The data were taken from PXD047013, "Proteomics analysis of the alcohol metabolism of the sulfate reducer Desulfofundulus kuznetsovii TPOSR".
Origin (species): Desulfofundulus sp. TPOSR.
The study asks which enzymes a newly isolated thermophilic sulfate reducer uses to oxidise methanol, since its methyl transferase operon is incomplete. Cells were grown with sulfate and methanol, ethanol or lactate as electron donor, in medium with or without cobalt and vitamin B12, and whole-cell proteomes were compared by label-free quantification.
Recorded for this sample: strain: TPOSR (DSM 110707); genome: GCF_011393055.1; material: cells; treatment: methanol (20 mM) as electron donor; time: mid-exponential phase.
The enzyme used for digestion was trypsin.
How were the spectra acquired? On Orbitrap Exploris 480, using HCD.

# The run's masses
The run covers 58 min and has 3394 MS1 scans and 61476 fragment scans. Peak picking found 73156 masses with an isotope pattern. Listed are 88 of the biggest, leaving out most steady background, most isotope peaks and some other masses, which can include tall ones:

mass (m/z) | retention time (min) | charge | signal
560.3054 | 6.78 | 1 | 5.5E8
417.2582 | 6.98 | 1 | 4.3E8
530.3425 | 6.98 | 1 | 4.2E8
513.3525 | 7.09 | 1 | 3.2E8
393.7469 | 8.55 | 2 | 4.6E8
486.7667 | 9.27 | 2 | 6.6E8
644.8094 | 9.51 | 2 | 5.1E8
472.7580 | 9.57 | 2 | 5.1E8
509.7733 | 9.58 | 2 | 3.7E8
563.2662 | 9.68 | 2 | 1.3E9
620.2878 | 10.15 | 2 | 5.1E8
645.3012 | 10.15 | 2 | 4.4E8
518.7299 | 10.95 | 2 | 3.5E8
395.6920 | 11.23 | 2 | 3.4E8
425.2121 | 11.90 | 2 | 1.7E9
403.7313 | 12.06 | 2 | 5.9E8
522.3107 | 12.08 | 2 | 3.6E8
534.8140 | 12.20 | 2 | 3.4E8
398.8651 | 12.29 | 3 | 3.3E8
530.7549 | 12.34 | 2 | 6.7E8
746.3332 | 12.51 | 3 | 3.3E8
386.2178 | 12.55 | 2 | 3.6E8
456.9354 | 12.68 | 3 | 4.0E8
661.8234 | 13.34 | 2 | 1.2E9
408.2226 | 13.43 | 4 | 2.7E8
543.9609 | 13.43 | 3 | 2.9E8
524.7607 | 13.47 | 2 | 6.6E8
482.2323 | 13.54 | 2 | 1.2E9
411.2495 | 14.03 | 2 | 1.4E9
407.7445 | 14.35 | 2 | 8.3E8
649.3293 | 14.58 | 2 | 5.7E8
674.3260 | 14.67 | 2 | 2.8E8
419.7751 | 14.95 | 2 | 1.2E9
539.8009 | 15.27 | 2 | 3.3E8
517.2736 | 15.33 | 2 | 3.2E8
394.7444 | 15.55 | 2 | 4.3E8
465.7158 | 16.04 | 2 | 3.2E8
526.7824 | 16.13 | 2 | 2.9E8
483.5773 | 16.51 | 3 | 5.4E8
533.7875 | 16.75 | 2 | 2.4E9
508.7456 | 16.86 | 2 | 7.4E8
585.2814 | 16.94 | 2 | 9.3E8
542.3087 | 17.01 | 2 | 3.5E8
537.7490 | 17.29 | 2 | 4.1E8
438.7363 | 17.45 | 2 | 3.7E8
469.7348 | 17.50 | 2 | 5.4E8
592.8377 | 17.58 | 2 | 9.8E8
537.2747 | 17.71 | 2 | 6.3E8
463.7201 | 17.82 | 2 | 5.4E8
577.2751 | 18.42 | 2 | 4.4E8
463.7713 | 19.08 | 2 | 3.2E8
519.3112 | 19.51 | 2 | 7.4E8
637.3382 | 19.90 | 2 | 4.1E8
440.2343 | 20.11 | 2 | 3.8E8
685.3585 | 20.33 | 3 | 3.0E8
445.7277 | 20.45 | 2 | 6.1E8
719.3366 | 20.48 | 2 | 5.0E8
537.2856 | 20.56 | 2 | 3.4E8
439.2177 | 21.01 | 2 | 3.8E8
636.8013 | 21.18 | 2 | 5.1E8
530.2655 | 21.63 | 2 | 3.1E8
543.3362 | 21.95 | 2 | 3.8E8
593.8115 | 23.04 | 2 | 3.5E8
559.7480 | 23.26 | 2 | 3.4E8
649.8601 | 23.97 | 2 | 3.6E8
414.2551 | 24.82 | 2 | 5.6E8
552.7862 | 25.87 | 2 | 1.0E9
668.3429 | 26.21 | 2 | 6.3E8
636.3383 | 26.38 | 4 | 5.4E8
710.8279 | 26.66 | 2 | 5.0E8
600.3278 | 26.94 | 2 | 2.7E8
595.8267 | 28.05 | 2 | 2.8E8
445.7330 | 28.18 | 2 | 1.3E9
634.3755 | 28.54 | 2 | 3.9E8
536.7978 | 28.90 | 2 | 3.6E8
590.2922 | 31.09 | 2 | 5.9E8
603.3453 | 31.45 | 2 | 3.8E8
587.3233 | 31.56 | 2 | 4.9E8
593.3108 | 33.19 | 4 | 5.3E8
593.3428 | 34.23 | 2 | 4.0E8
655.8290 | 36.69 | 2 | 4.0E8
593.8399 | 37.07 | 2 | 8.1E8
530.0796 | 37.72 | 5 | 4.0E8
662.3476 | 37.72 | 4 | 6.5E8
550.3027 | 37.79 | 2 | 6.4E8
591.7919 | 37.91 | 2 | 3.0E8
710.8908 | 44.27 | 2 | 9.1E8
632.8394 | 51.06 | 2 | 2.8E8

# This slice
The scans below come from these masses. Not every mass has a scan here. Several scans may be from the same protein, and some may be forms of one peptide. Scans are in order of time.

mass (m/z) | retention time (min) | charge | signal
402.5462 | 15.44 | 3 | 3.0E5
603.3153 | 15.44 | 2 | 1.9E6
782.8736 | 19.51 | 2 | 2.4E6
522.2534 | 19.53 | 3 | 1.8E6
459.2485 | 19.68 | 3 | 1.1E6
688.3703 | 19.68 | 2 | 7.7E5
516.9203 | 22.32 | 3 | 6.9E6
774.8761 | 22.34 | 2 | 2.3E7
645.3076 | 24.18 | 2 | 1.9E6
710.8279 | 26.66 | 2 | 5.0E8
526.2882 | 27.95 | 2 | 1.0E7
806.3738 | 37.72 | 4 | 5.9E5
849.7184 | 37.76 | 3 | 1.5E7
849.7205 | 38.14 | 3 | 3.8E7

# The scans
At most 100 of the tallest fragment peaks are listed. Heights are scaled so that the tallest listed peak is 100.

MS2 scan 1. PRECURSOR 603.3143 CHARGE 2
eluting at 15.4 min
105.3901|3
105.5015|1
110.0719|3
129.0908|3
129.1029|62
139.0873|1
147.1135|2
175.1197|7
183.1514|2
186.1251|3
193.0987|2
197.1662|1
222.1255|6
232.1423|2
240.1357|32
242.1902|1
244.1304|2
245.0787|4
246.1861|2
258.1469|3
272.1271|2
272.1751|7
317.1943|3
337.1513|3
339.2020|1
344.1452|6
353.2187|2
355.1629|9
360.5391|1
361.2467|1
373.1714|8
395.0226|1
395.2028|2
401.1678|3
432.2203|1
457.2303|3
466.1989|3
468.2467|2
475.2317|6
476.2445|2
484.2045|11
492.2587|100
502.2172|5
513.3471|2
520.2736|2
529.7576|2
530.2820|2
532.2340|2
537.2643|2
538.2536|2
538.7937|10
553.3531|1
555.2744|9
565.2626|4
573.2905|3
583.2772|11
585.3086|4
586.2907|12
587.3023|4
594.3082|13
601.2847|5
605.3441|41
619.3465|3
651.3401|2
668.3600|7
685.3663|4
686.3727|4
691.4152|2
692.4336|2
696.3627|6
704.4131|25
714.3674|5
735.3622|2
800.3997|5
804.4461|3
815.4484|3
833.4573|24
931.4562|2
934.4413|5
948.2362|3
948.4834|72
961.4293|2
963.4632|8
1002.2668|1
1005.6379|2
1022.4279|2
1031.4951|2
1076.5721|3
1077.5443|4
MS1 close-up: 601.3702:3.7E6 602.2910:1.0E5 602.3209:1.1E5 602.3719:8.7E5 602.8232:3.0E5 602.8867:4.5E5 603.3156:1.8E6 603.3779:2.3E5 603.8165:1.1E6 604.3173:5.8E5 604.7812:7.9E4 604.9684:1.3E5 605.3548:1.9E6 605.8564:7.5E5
Peak assignments:
  175.1197 y1 +R
  232.1423 y2 +G
  395.2028 y3 +Y
  492.2587 y4 +P
  605.3441 y5 +I
  704.4131 y6 +V
  833.4573 y7 +E
  948.4834 y8 +D
  1076.5721 y9 +K
  538.7937 y9^2
  258.1469 b2 +EK
  373.1714 b3 +D
  502.2172 b4 +E
  601.2847 b5 +V
  714.3674 b6 +I
  475.2317 y4-17
  815.4484 y7-18
  931.4562 y8-17
  530.2820 y9-17^2
  240.1357 b2-18
  355.1629 b3-18
  484.2045 b4-18
  583.2772 b5-18
  696.3627 b6-18
  573.2905 a5
  686.3727 a6
  594.3082 precursor-18^2
  244.1304 int(KD)
  245.0787 int(DE)
  344.1452 int(DEV)
  457.2303 int(DEVI)
Proposed peptide: EKDEVIPYGR
Confidence in the match: 99%

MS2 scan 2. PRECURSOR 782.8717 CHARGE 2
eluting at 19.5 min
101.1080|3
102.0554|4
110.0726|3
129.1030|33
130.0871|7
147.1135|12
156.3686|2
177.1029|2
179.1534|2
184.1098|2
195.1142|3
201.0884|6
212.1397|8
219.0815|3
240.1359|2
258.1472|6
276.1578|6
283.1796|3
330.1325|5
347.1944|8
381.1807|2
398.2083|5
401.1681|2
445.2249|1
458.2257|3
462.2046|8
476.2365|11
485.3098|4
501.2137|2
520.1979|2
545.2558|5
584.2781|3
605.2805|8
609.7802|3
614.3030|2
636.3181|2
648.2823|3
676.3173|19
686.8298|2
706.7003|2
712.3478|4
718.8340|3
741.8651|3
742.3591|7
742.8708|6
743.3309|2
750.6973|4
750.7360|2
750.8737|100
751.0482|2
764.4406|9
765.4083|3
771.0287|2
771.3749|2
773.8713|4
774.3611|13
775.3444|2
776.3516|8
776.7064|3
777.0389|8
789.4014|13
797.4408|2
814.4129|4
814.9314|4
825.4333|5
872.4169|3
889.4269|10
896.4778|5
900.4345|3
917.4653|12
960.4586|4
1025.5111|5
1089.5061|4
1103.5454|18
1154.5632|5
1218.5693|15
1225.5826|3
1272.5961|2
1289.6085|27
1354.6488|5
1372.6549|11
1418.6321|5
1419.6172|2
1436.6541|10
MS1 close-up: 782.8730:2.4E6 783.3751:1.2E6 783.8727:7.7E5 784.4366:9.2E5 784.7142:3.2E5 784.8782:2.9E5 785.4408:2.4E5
Peak assignments:
  147.1135 y1 +K
  276.1578 y2 +E
  347.1944 y3 +A
  476.2365 y4 +E
  605.2805 y5 +E
  676.3173 y6 +A
  789.4014 y7 +I
  917.4653 y8 +Q
  1103.5454 y9 +W
  1436.6541 y12 +M[+15.9949]AD
  718.8340 y12^2
  462.2046 b4
  648.2823 b5 +W
  776.3516 b6 +Q
  889.4269 b7 +I
  445.2249 b7^2
  960.4586 b8 +A
  1089.5061 b9 +E
  545.2558 b9^2
  1218.5693 b10 +E
  609.7802 b10^2
  1289.6085 b11 +A
  1418.6321 b12 +E
  129.1030 y1-18
  130.0871 y1-17
  258.1472 y2-18
  458.2257 y4-18
  900.4345 y8-17
  1272.5961 y11-17
  1419.6172 y12-17
  686.8298 y12-64^2
  212.1397 b2-64
  283.1796 b3-64
  398.2083 b4-64
  712.3478 b6-64
  825.4333 b7-64
  872.4169 b7-17
  1025.5111 b9-64
  101.1080 a1
  750.8737 precursor-64^2
  773.8713 precursor-18^2
  774.3611 precursor-17^2
  201.0884 int(AE)
  219.0815 int(M[+15.9949]A)
  330.1325 int(AEE)
  401.1681 int(AEEA)
  501.2137 int(ADWQ)
  102.0554 Imm-E
Proposed peptide: KM[+15.9949]ADWQIAEEAEK
Confidence in the match: 99%

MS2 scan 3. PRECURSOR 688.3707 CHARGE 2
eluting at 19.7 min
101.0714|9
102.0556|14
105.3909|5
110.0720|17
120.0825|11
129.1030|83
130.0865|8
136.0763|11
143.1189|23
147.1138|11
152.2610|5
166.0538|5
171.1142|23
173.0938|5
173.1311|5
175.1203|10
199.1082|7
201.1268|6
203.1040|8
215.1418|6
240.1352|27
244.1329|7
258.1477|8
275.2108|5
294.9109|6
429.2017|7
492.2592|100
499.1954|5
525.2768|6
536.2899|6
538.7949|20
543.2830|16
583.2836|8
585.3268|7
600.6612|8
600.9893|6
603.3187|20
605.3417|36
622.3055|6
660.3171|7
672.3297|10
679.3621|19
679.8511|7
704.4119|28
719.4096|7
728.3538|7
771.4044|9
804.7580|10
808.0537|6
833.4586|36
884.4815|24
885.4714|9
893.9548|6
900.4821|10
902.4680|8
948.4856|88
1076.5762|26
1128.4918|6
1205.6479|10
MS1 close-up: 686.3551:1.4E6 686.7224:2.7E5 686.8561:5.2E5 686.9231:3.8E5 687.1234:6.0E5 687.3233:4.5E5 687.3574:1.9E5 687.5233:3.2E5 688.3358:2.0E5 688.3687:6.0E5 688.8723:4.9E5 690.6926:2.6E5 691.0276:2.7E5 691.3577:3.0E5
Against scan 1, the neutral mass is about 170.11 Da heavier. The peaks in common include that scan's y1, y4, y5, y6, y7, y8, y9 and y9^2. Shifted by that mass: that scan's b3 to 543.2830 (b5 here), b4 to 672.3297 (b6 here), b5 to 771.4044 (b7 here), b6 to 884.4815 (b8 here).
Peak assignments:
  175.1203 y1 +R
  492.2592 y4 +PYG
  605.3417 y5 +I
  704.4119 y6 +V
  833.4586 y7 +E
  948.4856 y8 +D
  1076.5762 y9 +K
  538.7949 y9^2
  603.3187 y10^2 +E
  171.1142 b2 +GL
  543.2830 b5 +EKD
  672.3297 b6 +E
  771.4044 b7 +V
  884.4815 b8 +I
  525.2768 b5-18
  143.1189 a2
  679.3621 precursor-18^2
  679.8511 precursor-17^2
  240.1352 int(EK-18)
  244.1329 int(KD)
  258.1477 int(EK)
  102.0556 Imm-E
  136.0763 Imm-Y
Proposed peptide: GLEKDEVIPYGR
Confidence in the match: 99%

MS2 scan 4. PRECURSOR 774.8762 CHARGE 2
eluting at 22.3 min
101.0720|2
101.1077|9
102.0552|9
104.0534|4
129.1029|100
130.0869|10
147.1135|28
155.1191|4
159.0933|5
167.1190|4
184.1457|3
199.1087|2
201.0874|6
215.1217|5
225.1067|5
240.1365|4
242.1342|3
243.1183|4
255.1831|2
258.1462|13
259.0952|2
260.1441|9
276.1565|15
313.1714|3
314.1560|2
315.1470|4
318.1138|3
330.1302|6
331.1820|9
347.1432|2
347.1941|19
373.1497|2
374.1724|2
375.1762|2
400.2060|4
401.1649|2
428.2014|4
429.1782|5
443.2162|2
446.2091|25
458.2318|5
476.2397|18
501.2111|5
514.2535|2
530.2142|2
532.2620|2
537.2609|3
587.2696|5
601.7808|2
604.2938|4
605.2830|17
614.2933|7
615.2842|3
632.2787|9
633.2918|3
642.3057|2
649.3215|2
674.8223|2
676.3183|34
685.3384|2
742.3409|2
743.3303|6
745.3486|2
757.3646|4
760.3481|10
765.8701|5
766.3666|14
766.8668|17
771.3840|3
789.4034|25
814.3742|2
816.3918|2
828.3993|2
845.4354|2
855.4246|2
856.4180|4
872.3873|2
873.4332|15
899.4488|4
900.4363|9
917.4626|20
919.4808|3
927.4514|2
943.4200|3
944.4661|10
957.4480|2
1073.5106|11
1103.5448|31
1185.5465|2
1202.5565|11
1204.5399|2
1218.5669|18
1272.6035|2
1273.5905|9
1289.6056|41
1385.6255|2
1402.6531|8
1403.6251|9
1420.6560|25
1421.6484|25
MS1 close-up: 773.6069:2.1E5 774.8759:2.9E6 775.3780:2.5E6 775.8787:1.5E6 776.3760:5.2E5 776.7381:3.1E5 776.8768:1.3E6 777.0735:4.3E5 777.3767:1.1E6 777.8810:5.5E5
Against scan 2, the neutral mass is about 15.99 Da lighter. The peaks in common include scan 2's y2, y3, y4, y5, y6, y7, y8 and y9. Shifted by that mass: that scan's b4 to 446.2091, b6 to 760.3481, b7 to 873.4332, b8 to 944.4661, b9 to 1073.5106.
Peak assignments:
  147.1135 y1 +K
  276.1565 y2 +E
  347.1941 y3 +A
  476.2397 y4 +E
  605.2830 y5 +E
  676.3183 y6 +A
  789.4034 y7 +I
  917.4626 y8 +Q
  1103.5448 y9 +W
  1218.5669 y10 +D
  1289.6056 y11 +A
  1420.6560 y12 +M
  260.1441 b2 +KM
  331.1820 b3 +A
  446.2091 b4 +D
  760.3481 b6 +WQ
  873.4332 b7 +I
  944.4661 b8 +A
  1073.5106 b9 +E
  537.2609 b9^2
  1202.5565 b10 +E
  601.7808 b10^2
  1273.5905 b11 +A
  129.1029 y1-18
  130.0869 y1-17
  258.1462 y2-18
  458.2318 y4-18
  587.2696 y5-18
  899.4488 y8-18
  900.4363 y8-17
  1403.6251 y12-17
  242.1342 b2-18
  243.1183 b2-17
  313.1714 b3-18
  314.1560 b3-17
  428.2014 b4-18
  429.1782 b4-17
  742.3409 b6-18
  855.4246 b7-18
  927.4514 b8-17
  101.1077 a1
  845.4354 a7
  765.8701 precursor-18^2
  766.3666 precursor-17^2
  201.0874 int(AE)
  259.0952 int(EE)
  315.1470 int(WQ)
  318.1138 int(MAD)
  330.1302 int(AEE)
  373.1497 int(ADW)
  443.2162 int(IAEE)
  501.2111 int(ADWQ)
  101.0720 Imm-Q
  102.0552 Imm-E
  104.0534 Imm-M
  159.0933 Imm-W
  766.8668 precursor-17^2+i
  1421.6484 y12+i
Proposed peptide: KMADWQIAEEAEK
Confidence in the match: 99%

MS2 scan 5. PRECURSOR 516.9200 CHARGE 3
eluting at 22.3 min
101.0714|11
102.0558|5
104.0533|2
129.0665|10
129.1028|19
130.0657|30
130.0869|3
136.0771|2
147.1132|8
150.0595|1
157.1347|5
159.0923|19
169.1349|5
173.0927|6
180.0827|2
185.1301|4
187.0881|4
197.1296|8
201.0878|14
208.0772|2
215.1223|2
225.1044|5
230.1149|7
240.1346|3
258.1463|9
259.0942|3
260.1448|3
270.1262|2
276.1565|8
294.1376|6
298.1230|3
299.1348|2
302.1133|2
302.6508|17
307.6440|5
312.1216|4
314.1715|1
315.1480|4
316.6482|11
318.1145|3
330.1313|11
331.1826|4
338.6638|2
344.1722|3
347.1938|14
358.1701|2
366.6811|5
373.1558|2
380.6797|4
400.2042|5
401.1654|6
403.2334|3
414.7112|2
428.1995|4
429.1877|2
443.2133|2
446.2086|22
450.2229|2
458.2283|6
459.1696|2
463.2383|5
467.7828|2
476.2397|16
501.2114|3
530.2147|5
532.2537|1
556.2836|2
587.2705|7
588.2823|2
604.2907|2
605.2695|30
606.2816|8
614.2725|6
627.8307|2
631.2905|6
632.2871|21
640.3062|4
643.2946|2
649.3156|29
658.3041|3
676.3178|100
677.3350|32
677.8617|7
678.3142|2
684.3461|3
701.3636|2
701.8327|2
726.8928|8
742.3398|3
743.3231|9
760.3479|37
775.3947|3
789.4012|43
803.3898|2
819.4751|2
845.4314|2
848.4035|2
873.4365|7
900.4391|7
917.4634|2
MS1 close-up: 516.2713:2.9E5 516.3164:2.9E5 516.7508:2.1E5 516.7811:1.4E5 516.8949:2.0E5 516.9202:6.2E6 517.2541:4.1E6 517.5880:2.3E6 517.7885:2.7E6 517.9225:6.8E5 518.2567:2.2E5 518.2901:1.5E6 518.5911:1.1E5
The same neutral mass as scan 4, in a different charge state and at about the same time. The peaks in common include that scan's b7, y1, y2, y3, y4, y6, y7 and y8.
Peak assignments:
  147.1132 y1 +K
  276.1565 y2 +E
  347.1938 y3 +A
  476.2397 y4 +E
  676.3178 y6 +AE
  338.6638 y6^2
  789.4012 y7 +I
  917.4634 y8 +Q
  260.1448 b2 +KM
  331.1826 b3 +A
  446.2086 b4 +D
  632.2871 b5 +W
  316.6482 b5^2
  760.3479 b6 +Q
  380.6797 b6^2
  873.4365 b7 +I
  701.8327 b12^2
  129.1028 y1-18
  130.0869 y1-17
  258.1463 y2-18
  130.0657 y2-17^2
  458.2283 y4-18
  587.2705 y5-18
  294.1376 y5-18^2
  658.3041 y6-18
  900.4391 y8-17
  450.2229 y8-18^2
  428.1995 b4-18
  429.1877 b4-17
  614.2725 b5-18
  307.6440 b5-18^2
  742.3398 b6-18
  743.3231 b6-17
  604.2907 a5
  157.1347 int(IA-28)
  173.0927 int(AE-28)
  185.1301 int(IA)
  201.0878 int(AE)
  259.0942 int(EE)
  302.1133 int(DW)
  312.1216 int(AEE-18)
  314.1715 int(IAE)
  315.1480 int(WQ)
  318.1145 int(MAD)
  330.1313 int(AEE)
  401.1654 int(AEEA)
  443.2133 int(IAEE)
  501.2114 int(ADWQ)
  101.0714 Imm-Q
  102.0558 Imm-E
  104.0533 Imm-M
  159.0923 Imm-W
Proposed peptide: KMADWQIAEEAEK
Confidence in the match: 99%

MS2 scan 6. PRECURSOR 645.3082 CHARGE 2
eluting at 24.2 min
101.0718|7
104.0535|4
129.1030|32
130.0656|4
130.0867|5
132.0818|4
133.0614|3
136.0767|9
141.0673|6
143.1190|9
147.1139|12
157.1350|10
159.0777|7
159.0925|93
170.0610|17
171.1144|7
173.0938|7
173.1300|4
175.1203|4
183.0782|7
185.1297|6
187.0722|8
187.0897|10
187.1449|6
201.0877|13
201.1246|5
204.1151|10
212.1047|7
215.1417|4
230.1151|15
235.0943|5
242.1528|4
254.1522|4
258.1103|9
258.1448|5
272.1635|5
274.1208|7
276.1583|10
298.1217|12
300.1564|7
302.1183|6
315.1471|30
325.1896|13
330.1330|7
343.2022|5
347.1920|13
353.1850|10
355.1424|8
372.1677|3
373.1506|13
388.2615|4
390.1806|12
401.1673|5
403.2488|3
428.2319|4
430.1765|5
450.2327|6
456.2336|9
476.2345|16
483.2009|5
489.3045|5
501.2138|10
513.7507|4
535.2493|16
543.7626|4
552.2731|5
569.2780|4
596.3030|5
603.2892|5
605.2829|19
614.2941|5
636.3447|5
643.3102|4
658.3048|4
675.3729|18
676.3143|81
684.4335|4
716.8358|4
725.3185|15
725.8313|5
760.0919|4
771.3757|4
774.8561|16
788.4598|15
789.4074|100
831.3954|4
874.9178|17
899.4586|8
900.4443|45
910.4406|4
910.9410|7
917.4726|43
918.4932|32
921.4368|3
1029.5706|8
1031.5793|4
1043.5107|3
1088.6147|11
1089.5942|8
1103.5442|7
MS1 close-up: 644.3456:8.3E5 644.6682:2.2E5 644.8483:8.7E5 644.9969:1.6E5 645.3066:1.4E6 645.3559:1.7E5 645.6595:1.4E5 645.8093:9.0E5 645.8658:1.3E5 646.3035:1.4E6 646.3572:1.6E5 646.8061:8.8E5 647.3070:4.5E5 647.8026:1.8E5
Against scan 4, this peptide measures about 259.14 Da lighter. Recurring here: scan 4's y2, y3, y4, y5, y6, y7, y8 and y9. Moved by the same mass: that scan's b4 to 187.0722 (b2 here), b6 to 501.2138 (b4 here), b7 to 614.2941 (b5 here).
Peak assignments:
  147.1139 y1 +K
  276.1583 y2 +E
  347.1920 y3 +A
  476.2345 y4 +E
  605.2829 y5 +E
  676.3143 y6 +A
  789.4074 y7 +I
  917.4726 y8 +Q
  1103.5442 y9 +W
  552.2731 y9^2
  187.0722 b2 +AD
  373.1506 b3 +W
  501.2138 b4 +Q
  614.2941 b5 +I
  129.1030 y1-18
  130.0867 y1-17
  258.1448 y2-18
  658.3048 y6-18
  771.3757 y7-18
  899.4586 y8-18
  900.4443 y8-17
  450.2327 y8-18^2
  543.7626 y9-17^2
  355.1424 b3-18
  483.2009 b4-18
  159.0777 a2
  157.1350 int(IA-28)
  173.0938 int(AE-28)
  183.0782 int(AE-18)
  185.1297 int(IA)
  201.0877 int(AE)
  242.1528 int(QI)
  315.1471 int(WQ)
  330.1330 int(AEE)
  401.1673 int(AEEA)
  428.2319 int(WQI)
  430.1765 int(DWQ)
  101.0718 Imm-Q
  159.0925 Imm-W
Proposed peptide: ADWQIAEEAEK
Confidence in the match: 99%

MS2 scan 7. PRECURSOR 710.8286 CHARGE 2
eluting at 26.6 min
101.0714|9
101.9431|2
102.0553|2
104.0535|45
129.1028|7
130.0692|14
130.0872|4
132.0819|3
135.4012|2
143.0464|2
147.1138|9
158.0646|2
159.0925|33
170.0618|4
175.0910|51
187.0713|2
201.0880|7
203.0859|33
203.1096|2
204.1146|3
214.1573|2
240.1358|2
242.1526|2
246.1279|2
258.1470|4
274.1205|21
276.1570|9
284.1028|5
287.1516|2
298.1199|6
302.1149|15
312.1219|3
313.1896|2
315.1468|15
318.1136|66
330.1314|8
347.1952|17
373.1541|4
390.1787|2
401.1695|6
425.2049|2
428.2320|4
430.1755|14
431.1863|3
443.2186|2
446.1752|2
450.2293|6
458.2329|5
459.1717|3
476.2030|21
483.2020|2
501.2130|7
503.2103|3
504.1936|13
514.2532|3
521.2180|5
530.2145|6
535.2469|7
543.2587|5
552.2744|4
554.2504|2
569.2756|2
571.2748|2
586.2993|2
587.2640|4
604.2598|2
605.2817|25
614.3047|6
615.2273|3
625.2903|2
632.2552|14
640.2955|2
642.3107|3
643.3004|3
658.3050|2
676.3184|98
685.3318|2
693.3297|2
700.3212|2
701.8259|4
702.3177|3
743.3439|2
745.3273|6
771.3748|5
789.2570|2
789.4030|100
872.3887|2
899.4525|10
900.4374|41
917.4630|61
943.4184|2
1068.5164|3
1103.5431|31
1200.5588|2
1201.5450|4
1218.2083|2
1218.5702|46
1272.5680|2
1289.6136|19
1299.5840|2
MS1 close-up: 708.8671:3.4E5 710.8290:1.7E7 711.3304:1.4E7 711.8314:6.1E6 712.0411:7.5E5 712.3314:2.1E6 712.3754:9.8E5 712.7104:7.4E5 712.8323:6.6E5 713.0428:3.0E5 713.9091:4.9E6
Against scan 4, this peptide measures about 128.10 Da lighter. Shared peaks include scan 4's y3, y5, y6, y7, y8, y9, y10 and y11. Shifted by that mass: scan 4's b3 to 203.0859 (b2 here), b4 to 318.1136 (b3 here), b6 to 632.2552 (b5 here).
Peak assignments:
  147.1138 y1 +K
  276.1570 y2 +E
  347.1952 y3 +A
  605.2817 y5 +EE
  676.3184 y6 +A
  789.4030 y7 +I
  917.4630 y8 +Q
  1103.5431 y9 +W
  552.2744 y9^2
  1218.5702 y10 +D
  1289.6136 y11 +A
  203.0859 b2 +MA
  318.1136 b3 +D
  504.1936 b4 +W
  632.2552 b5 +Q
  129.1028 y1-18
  130.0872 y1-17
  258.1470 y2-18
  658.3050 y6-18
  899.4525 y8-18
  900.4374 y8-17
  450.2293 y8-18^2
  1200.5588 y10-18
  1201.5450 y10-17
  615.2273 b5-17
  175.0910 a2
  604.2598 a5
  701.8259 precursor-18^2
  702.3177 precursor-17^2
  187.0713 int(AD)
  201.0880 int(AE)
  214.1573 int(QI-28)
  242.1526 int(QI)
  274.1205 int(DW-28)
  287.1516 int(WQ-28)
  302.1149 int(DW)
  312.1219 int(AEE-18)
  313.1896 int(QIA)
  315.1468 int(WQ)
  330.1314 int(AEE)
  373.1541 int(ADW)
  401.1695 int(AEEA)
  428.2320 int(WQI)
  430.1755 int(DWQ)
  443.2186 int(IAEE)
  459.1717 int(EEAE)
  501.2130 int(ADWQ)
  543.2587 int(DWQI)
  101.0714 Imm-Q
  102.0553 Imm-E
  104.0535 Imm-M
  159.0925 Imm-W
Proposed peptide: MADWQIAEEAEK
Confidence in the match: 99%

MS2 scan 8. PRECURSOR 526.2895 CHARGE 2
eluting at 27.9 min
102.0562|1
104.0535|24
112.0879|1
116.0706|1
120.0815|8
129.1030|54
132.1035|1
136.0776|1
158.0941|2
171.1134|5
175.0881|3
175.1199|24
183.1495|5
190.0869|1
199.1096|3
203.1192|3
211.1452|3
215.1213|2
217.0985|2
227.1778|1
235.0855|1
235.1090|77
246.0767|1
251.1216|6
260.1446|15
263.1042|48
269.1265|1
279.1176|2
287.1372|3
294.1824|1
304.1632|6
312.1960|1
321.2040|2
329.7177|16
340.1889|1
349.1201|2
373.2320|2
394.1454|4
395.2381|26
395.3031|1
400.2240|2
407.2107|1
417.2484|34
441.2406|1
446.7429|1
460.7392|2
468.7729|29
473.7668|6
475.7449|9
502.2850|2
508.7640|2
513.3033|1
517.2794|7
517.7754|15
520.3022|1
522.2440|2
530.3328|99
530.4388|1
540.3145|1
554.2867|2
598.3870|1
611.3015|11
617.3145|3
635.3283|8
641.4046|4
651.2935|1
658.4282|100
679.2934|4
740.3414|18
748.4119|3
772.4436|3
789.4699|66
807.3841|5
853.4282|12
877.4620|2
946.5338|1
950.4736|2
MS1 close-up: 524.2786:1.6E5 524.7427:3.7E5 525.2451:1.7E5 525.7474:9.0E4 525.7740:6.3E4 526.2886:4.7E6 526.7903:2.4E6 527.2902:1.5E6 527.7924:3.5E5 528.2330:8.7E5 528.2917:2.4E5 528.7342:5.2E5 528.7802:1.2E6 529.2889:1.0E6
Peak assignments:
  175.1199 y1 +R
  304.1632 y2 +E
  417.2484 y3 +I
  530.3328 y4 +I
  658.4282 y5 +K
  329.7177 y5^2
  789.4699 y6 +M
  395.2381 y6^2
  468.7729 y7^2 +F
  263.1042 b2 +DF
  394.1454 b3 +M
  522.2440 b4 +K
  635.3283 b5 +I
  748.4119 b6 +I
  877.4620 b7 +E
  158.0941 y1-17
  287.1372 y2-17
  400.2240 y3-17
  513.3033 y4-17
  641.4046 y5-17
  321.2040 y5-17^2
  772.4436 y6-17
  617.3145 b5-18
  235.1090 a2
  517.2794 precursor-18^2
  517.7754 precursor-17^2
  227.1778 int(II)
  251.1216 int(FM-28)
  260.1446 int(MK)
  279.1176 int(FM)
  373.2320 int(MKI)
  407.2107 int(FMK)
  520.3022 int(FMKI)
  102.0562 Imm-E
  104.0535 Imm-M
  112.0879 Imm-R-17
  120.0815 Imm-F
Proposed peptide: DFMKIIER
Confidence in the match: 99%

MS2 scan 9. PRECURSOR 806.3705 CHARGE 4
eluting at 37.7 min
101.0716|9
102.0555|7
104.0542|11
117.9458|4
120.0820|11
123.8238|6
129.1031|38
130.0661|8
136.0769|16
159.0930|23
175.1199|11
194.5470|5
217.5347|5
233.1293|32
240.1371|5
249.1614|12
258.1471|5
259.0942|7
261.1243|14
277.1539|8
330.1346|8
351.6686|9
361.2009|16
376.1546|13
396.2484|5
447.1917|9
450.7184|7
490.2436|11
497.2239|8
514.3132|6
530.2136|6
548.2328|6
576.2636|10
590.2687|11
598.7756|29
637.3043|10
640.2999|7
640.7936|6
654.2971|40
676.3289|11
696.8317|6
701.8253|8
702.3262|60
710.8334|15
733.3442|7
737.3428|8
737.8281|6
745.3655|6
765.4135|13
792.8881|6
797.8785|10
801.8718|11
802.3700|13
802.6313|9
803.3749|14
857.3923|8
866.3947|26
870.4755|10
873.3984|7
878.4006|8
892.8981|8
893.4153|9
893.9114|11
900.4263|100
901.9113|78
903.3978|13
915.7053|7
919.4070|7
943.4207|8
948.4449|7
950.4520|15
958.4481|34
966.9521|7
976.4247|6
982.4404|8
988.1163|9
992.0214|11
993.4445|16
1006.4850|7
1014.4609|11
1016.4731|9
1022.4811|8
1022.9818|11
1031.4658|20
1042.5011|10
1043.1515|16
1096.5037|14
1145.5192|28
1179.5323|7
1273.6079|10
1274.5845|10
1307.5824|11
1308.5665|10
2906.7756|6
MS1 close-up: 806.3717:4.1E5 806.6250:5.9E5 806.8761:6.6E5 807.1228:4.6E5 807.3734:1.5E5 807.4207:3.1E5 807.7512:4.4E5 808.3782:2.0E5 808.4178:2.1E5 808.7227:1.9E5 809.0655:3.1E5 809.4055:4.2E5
Peak assignments:
  175.1199 y1 +R
  361.2009 y2 +W
  490.2436 y3 +E
  745.3655 y6 +TPG
  1273.6079 y10
  637.3043 y10^2
  701.8253 y11^2 +E
  737.3428 y12^2 +A
  801.8718 y13^2 +E
  866.3947 y14^2 +E
  901.9113 y15^2 +A
  958.4481 y16^2 +I
  1022.4811 y17^2 +Q
  988.1163 y25^3
  261.1243 b2 +PY
  376.1546 b3 +D
  447.1917 b4 +A
  548.2328 b5 +T
  676.3289 b6 +K
  878.4006 b8 +MA
  993.4445 b9 +D
  497.2239 b9^2
  1179.5323 b10 +W
  590.2687 b10^2
  1307.5824 b11 +Q
  654.2971 b11^2
  710.8334 b12^2 +I
  857.3923 y14-18^2
  892.8981 y15-18^2
  976.4247 b9-17
  702.3262 b12-17^2
  737.8281 b13-17^2
  802.3700 b14-17^2
  233.1293 a2
  259.0942 int(EE)
  101.0716 Imm-Q
  102.0555 Imm-E
  104.0542 Imm-M
  136.0769 Imm-Y
  159.0930 Imm-W
  1022.9818 y17^2+i
Proposed peptide: PYDATKMADWQIAEEAEK[+42.0106]NM[+15.9949]PTPGEWR
Confidence in the match: 99%

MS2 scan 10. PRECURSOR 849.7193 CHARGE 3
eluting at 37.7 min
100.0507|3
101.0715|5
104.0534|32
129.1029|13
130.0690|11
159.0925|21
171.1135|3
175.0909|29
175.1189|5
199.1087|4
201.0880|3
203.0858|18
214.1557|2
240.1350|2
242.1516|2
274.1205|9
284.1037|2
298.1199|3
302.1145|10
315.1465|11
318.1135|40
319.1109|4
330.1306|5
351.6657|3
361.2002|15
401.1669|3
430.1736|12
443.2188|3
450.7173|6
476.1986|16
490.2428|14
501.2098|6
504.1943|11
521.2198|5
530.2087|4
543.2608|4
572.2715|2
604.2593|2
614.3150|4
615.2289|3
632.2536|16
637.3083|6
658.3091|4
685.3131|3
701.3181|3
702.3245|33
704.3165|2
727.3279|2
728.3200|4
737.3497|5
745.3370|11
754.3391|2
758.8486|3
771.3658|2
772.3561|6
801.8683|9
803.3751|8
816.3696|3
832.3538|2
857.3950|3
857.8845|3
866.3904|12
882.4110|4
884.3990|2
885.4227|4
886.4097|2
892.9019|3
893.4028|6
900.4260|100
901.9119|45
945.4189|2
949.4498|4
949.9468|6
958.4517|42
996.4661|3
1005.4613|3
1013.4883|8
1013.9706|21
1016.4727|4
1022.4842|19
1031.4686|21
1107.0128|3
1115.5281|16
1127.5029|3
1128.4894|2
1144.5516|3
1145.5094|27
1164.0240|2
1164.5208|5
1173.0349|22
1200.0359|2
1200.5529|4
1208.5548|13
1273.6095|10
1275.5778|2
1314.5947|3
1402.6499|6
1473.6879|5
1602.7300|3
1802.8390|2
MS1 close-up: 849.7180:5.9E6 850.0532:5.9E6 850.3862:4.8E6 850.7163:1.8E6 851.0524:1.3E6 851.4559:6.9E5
Relative to scan 9, this peptide measures about 675.32 Da lighter. Recurring here: that scan's y10, y10^2, y12^2, y13^2, y14^2, y15^2, y16^2 and y17^2. Moved by the same mass: scan 9's b8 to 203.0858 (b2 here), b11 to 632.2536 (b5 here).
Peak assignments:
  175.1189 y1 +R
  361.2002 y2 +W
  490.2428 y3 +E
  1273.6095 y10
  637.3083 y10^2
  1402.6499 y11 +E
  1473.6879 y12 +A
  737.3497 y12^2
  1602.7300 y13 +E
  801.8683 y13^2
  866.3904 y14^2 +E
  901.9119 y15^2 +A
  958.4517 y16^2 +I
  1022.4842 y17^2 +Q
  1115.5281 y18^2 +W
  1173.0349 y19^2 +D
  1208.5548 y20^2 +A
  203.0858 b2 +MA
  318.1135 b3 +D
  504.1943 b4 +W
  632.2536 b5 +Q
  745.3370 b6 +I
  816.3696 b7 +A
  945.4189 b8 +E
  1145.5094 b10 +EA
  857.8845 y14-17^2
  893.4028 y15-17^2
  949.4498 y16-18^2
  949.9468 y16-17^2
  1013.9706 y17-17^2
  1107.0128 y18-17^2
  1164.0240 y19-18^2
  1164.5208 y19-17^2
  1200.0359 y20-17^2
  615.2289 b5-17
  727.3279 b6-18
  175.0909 a2
  476.1986 a4
  604.2593 a5
  171.1135 int(PT-28)
  199.1087 int(PT)
  201.0880 int(AE)
  214.1557 int(QI-28)
  242.1516 int(QI)
  274.1205 int(DW-28)
  302.1145 int(DW)
  315.1465 int(WQ)
  330.1306 int(AEE)
  401.1669 int(AEEA)
  430.1736 int(DWQ)
  443.2188 int(IAEE)
  501.2098 int(ADWQ)
  543.2608 int(DWQI)
  101.0715 Imm-Q
  104.0534 Imm-M
  159.0925 Imm-W
Proposed peptide: MADWQIAEEAEK[+42.0106]NM[+15.9949]PTPGEWR
Confidence in the match: 98%

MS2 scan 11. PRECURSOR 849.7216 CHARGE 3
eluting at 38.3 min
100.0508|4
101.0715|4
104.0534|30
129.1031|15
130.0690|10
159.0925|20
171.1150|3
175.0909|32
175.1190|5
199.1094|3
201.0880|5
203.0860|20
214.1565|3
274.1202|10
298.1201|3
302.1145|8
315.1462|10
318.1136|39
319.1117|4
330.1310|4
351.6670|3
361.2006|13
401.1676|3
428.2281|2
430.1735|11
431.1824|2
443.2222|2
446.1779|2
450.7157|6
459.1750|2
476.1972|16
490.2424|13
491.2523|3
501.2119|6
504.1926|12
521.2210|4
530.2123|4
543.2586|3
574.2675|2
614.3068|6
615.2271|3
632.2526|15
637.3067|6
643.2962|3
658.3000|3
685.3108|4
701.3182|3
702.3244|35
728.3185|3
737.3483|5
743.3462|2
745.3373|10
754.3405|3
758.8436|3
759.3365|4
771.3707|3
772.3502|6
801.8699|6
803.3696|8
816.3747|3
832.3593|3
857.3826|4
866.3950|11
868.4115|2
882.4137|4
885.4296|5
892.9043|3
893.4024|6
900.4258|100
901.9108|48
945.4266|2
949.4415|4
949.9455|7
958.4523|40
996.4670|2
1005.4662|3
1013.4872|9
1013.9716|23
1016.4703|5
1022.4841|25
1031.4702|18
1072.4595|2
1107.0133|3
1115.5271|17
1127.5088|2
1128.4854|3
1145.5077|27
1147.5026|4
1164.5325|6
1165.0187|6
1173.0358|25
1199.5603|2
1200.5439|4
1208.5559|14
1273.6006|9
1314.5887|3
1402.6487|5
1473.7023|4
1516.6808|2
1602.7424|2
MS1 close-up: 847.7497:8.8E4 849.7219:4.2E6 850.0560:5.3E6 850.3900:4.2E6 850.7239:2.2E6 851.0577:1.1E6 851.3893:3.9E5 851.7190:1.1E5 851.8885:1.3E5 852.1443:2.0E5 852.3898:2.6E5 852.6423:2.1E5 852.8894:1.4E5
The same precursor as scan 10. Recurring here: that scan's y13^2, y14^2, y15^2, y16^2, y17^2, y18^2, y19^2 and y20^2.
Peak assignments:
  175.1190 y1 +R
  361.2006 y2 +W
  490.2424 y3 +E
  1273.6006 y10
  637.3067 y10^2
  1402.6487 y11 +E
  1473.7023 y12 +A
  737.3483 y12^2
  1602.7424 y13 +E
  801.8699 y13^2
  866.3950 y14^2 +E
  901.9108 y15^2 +A
  958.4523 y16^2 +I
  1022.4841 y17^2 +Q
  1115.5271 y18^2 +W
  1173.0358 y19^2 +D
  1208.5559 y20^2 +A
  203.0860 b2 +MA
  318.1136 b3 +D
  504.1926 b4 +W
  632.2526 b5 +Q
  745.3373 b6 +I
  816.3747 b7 +A
  945.4266 b8 +E
  1145.5077 b10 +EA
  857.3826 y14-18^2
  892.9043 y15-18^2
  893.4024 y15-17^2
  949.4415 y16-18^2
  949.9455 y16-17^2
  1013.4872 y17-18^2
  1013.9716 y17-17^2
  1107.0133 y18-17^2
  1164.5325 y19-17^2
  1199.5603 y20-18^2
  615.2271 b5-17
  728.3185 b6-17
  175.0909 a2
  476.1972 a4
  171.1150 int(PT-28)
  199.1094 int(PT)
  201.0880 int(AE)
  274.1202 int(DW-28)
  302.1145 int(DW)
  315.1462 int(WQ)
  330.1310 int(AEE)
  401.1676 int(AEEA)
  430.1735 int(DWQ)
  459.1750 int(EEAE)
  501.2119 int(ADWQ)
  543.2586 int(DWQI)
  101.0715 Imm-Q
  104.0534 Imm-M
  159.0925 Imm-W
Proposed peptide: MADWQIAEEAEK[+42.0106]NM[+15.9949]PTPGEWR
Confidence in the match: 95%

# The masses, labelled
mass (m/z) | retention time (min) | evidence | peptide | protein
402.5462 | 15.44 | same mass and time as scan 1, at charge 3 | EKDEVIPYGR | a variant or close relative of fhs
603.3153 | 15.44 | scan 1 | EKDEVIPYGR | a variant or close relative of fhs
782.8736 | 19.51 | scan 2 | KM[+15.9949]ADWQIAEEAEK | fhs
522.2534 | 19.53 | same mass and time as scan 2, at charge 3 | KM[+15.9949]ADWQIAEEAEK | fhs
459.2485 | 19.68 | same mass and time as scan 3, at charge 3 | GLEKDEVIPYGR | a variant or close relative of fhs
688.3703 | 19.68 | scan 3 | GLEKDEVIPYGR | a variant or close relative of fhs
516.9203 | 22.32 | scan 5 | KMADWQIAEEAEK | fhs
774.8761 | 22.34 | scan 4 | KMADWQIAEEAEK | fhs
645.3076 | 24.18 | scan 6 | ADWQIAEEAEK | fhs
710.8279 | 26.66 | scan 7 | MADWQIAEEAEK | fhs
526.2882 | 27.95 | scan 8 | DFMKIIER | a variant or close relative of fhs
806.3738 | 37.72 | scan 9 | PYDATKMADWQIAEEAEK[+42.0106]NM[+15.9949]PTPGEWR | fhs
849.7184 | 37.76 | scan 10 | MADWQIAEEAEK[+42.0106]NM[+15.9949]PTPGEWR | fhs
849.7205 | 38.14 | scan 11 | MADWQIAEEAEK[+42.0106]NM[+15.9949]PTPGEWR | fhs

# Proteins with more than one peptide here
- Scans 1, 2, 3, 4, 5, 6, 7, 8, 9, 10 and 11: 8 peptides of Formate--tetrahydrofolate ligase (fhs, A0A1M6DXT7, Desulfofundulus thermosubterraneus) or of its close relatives.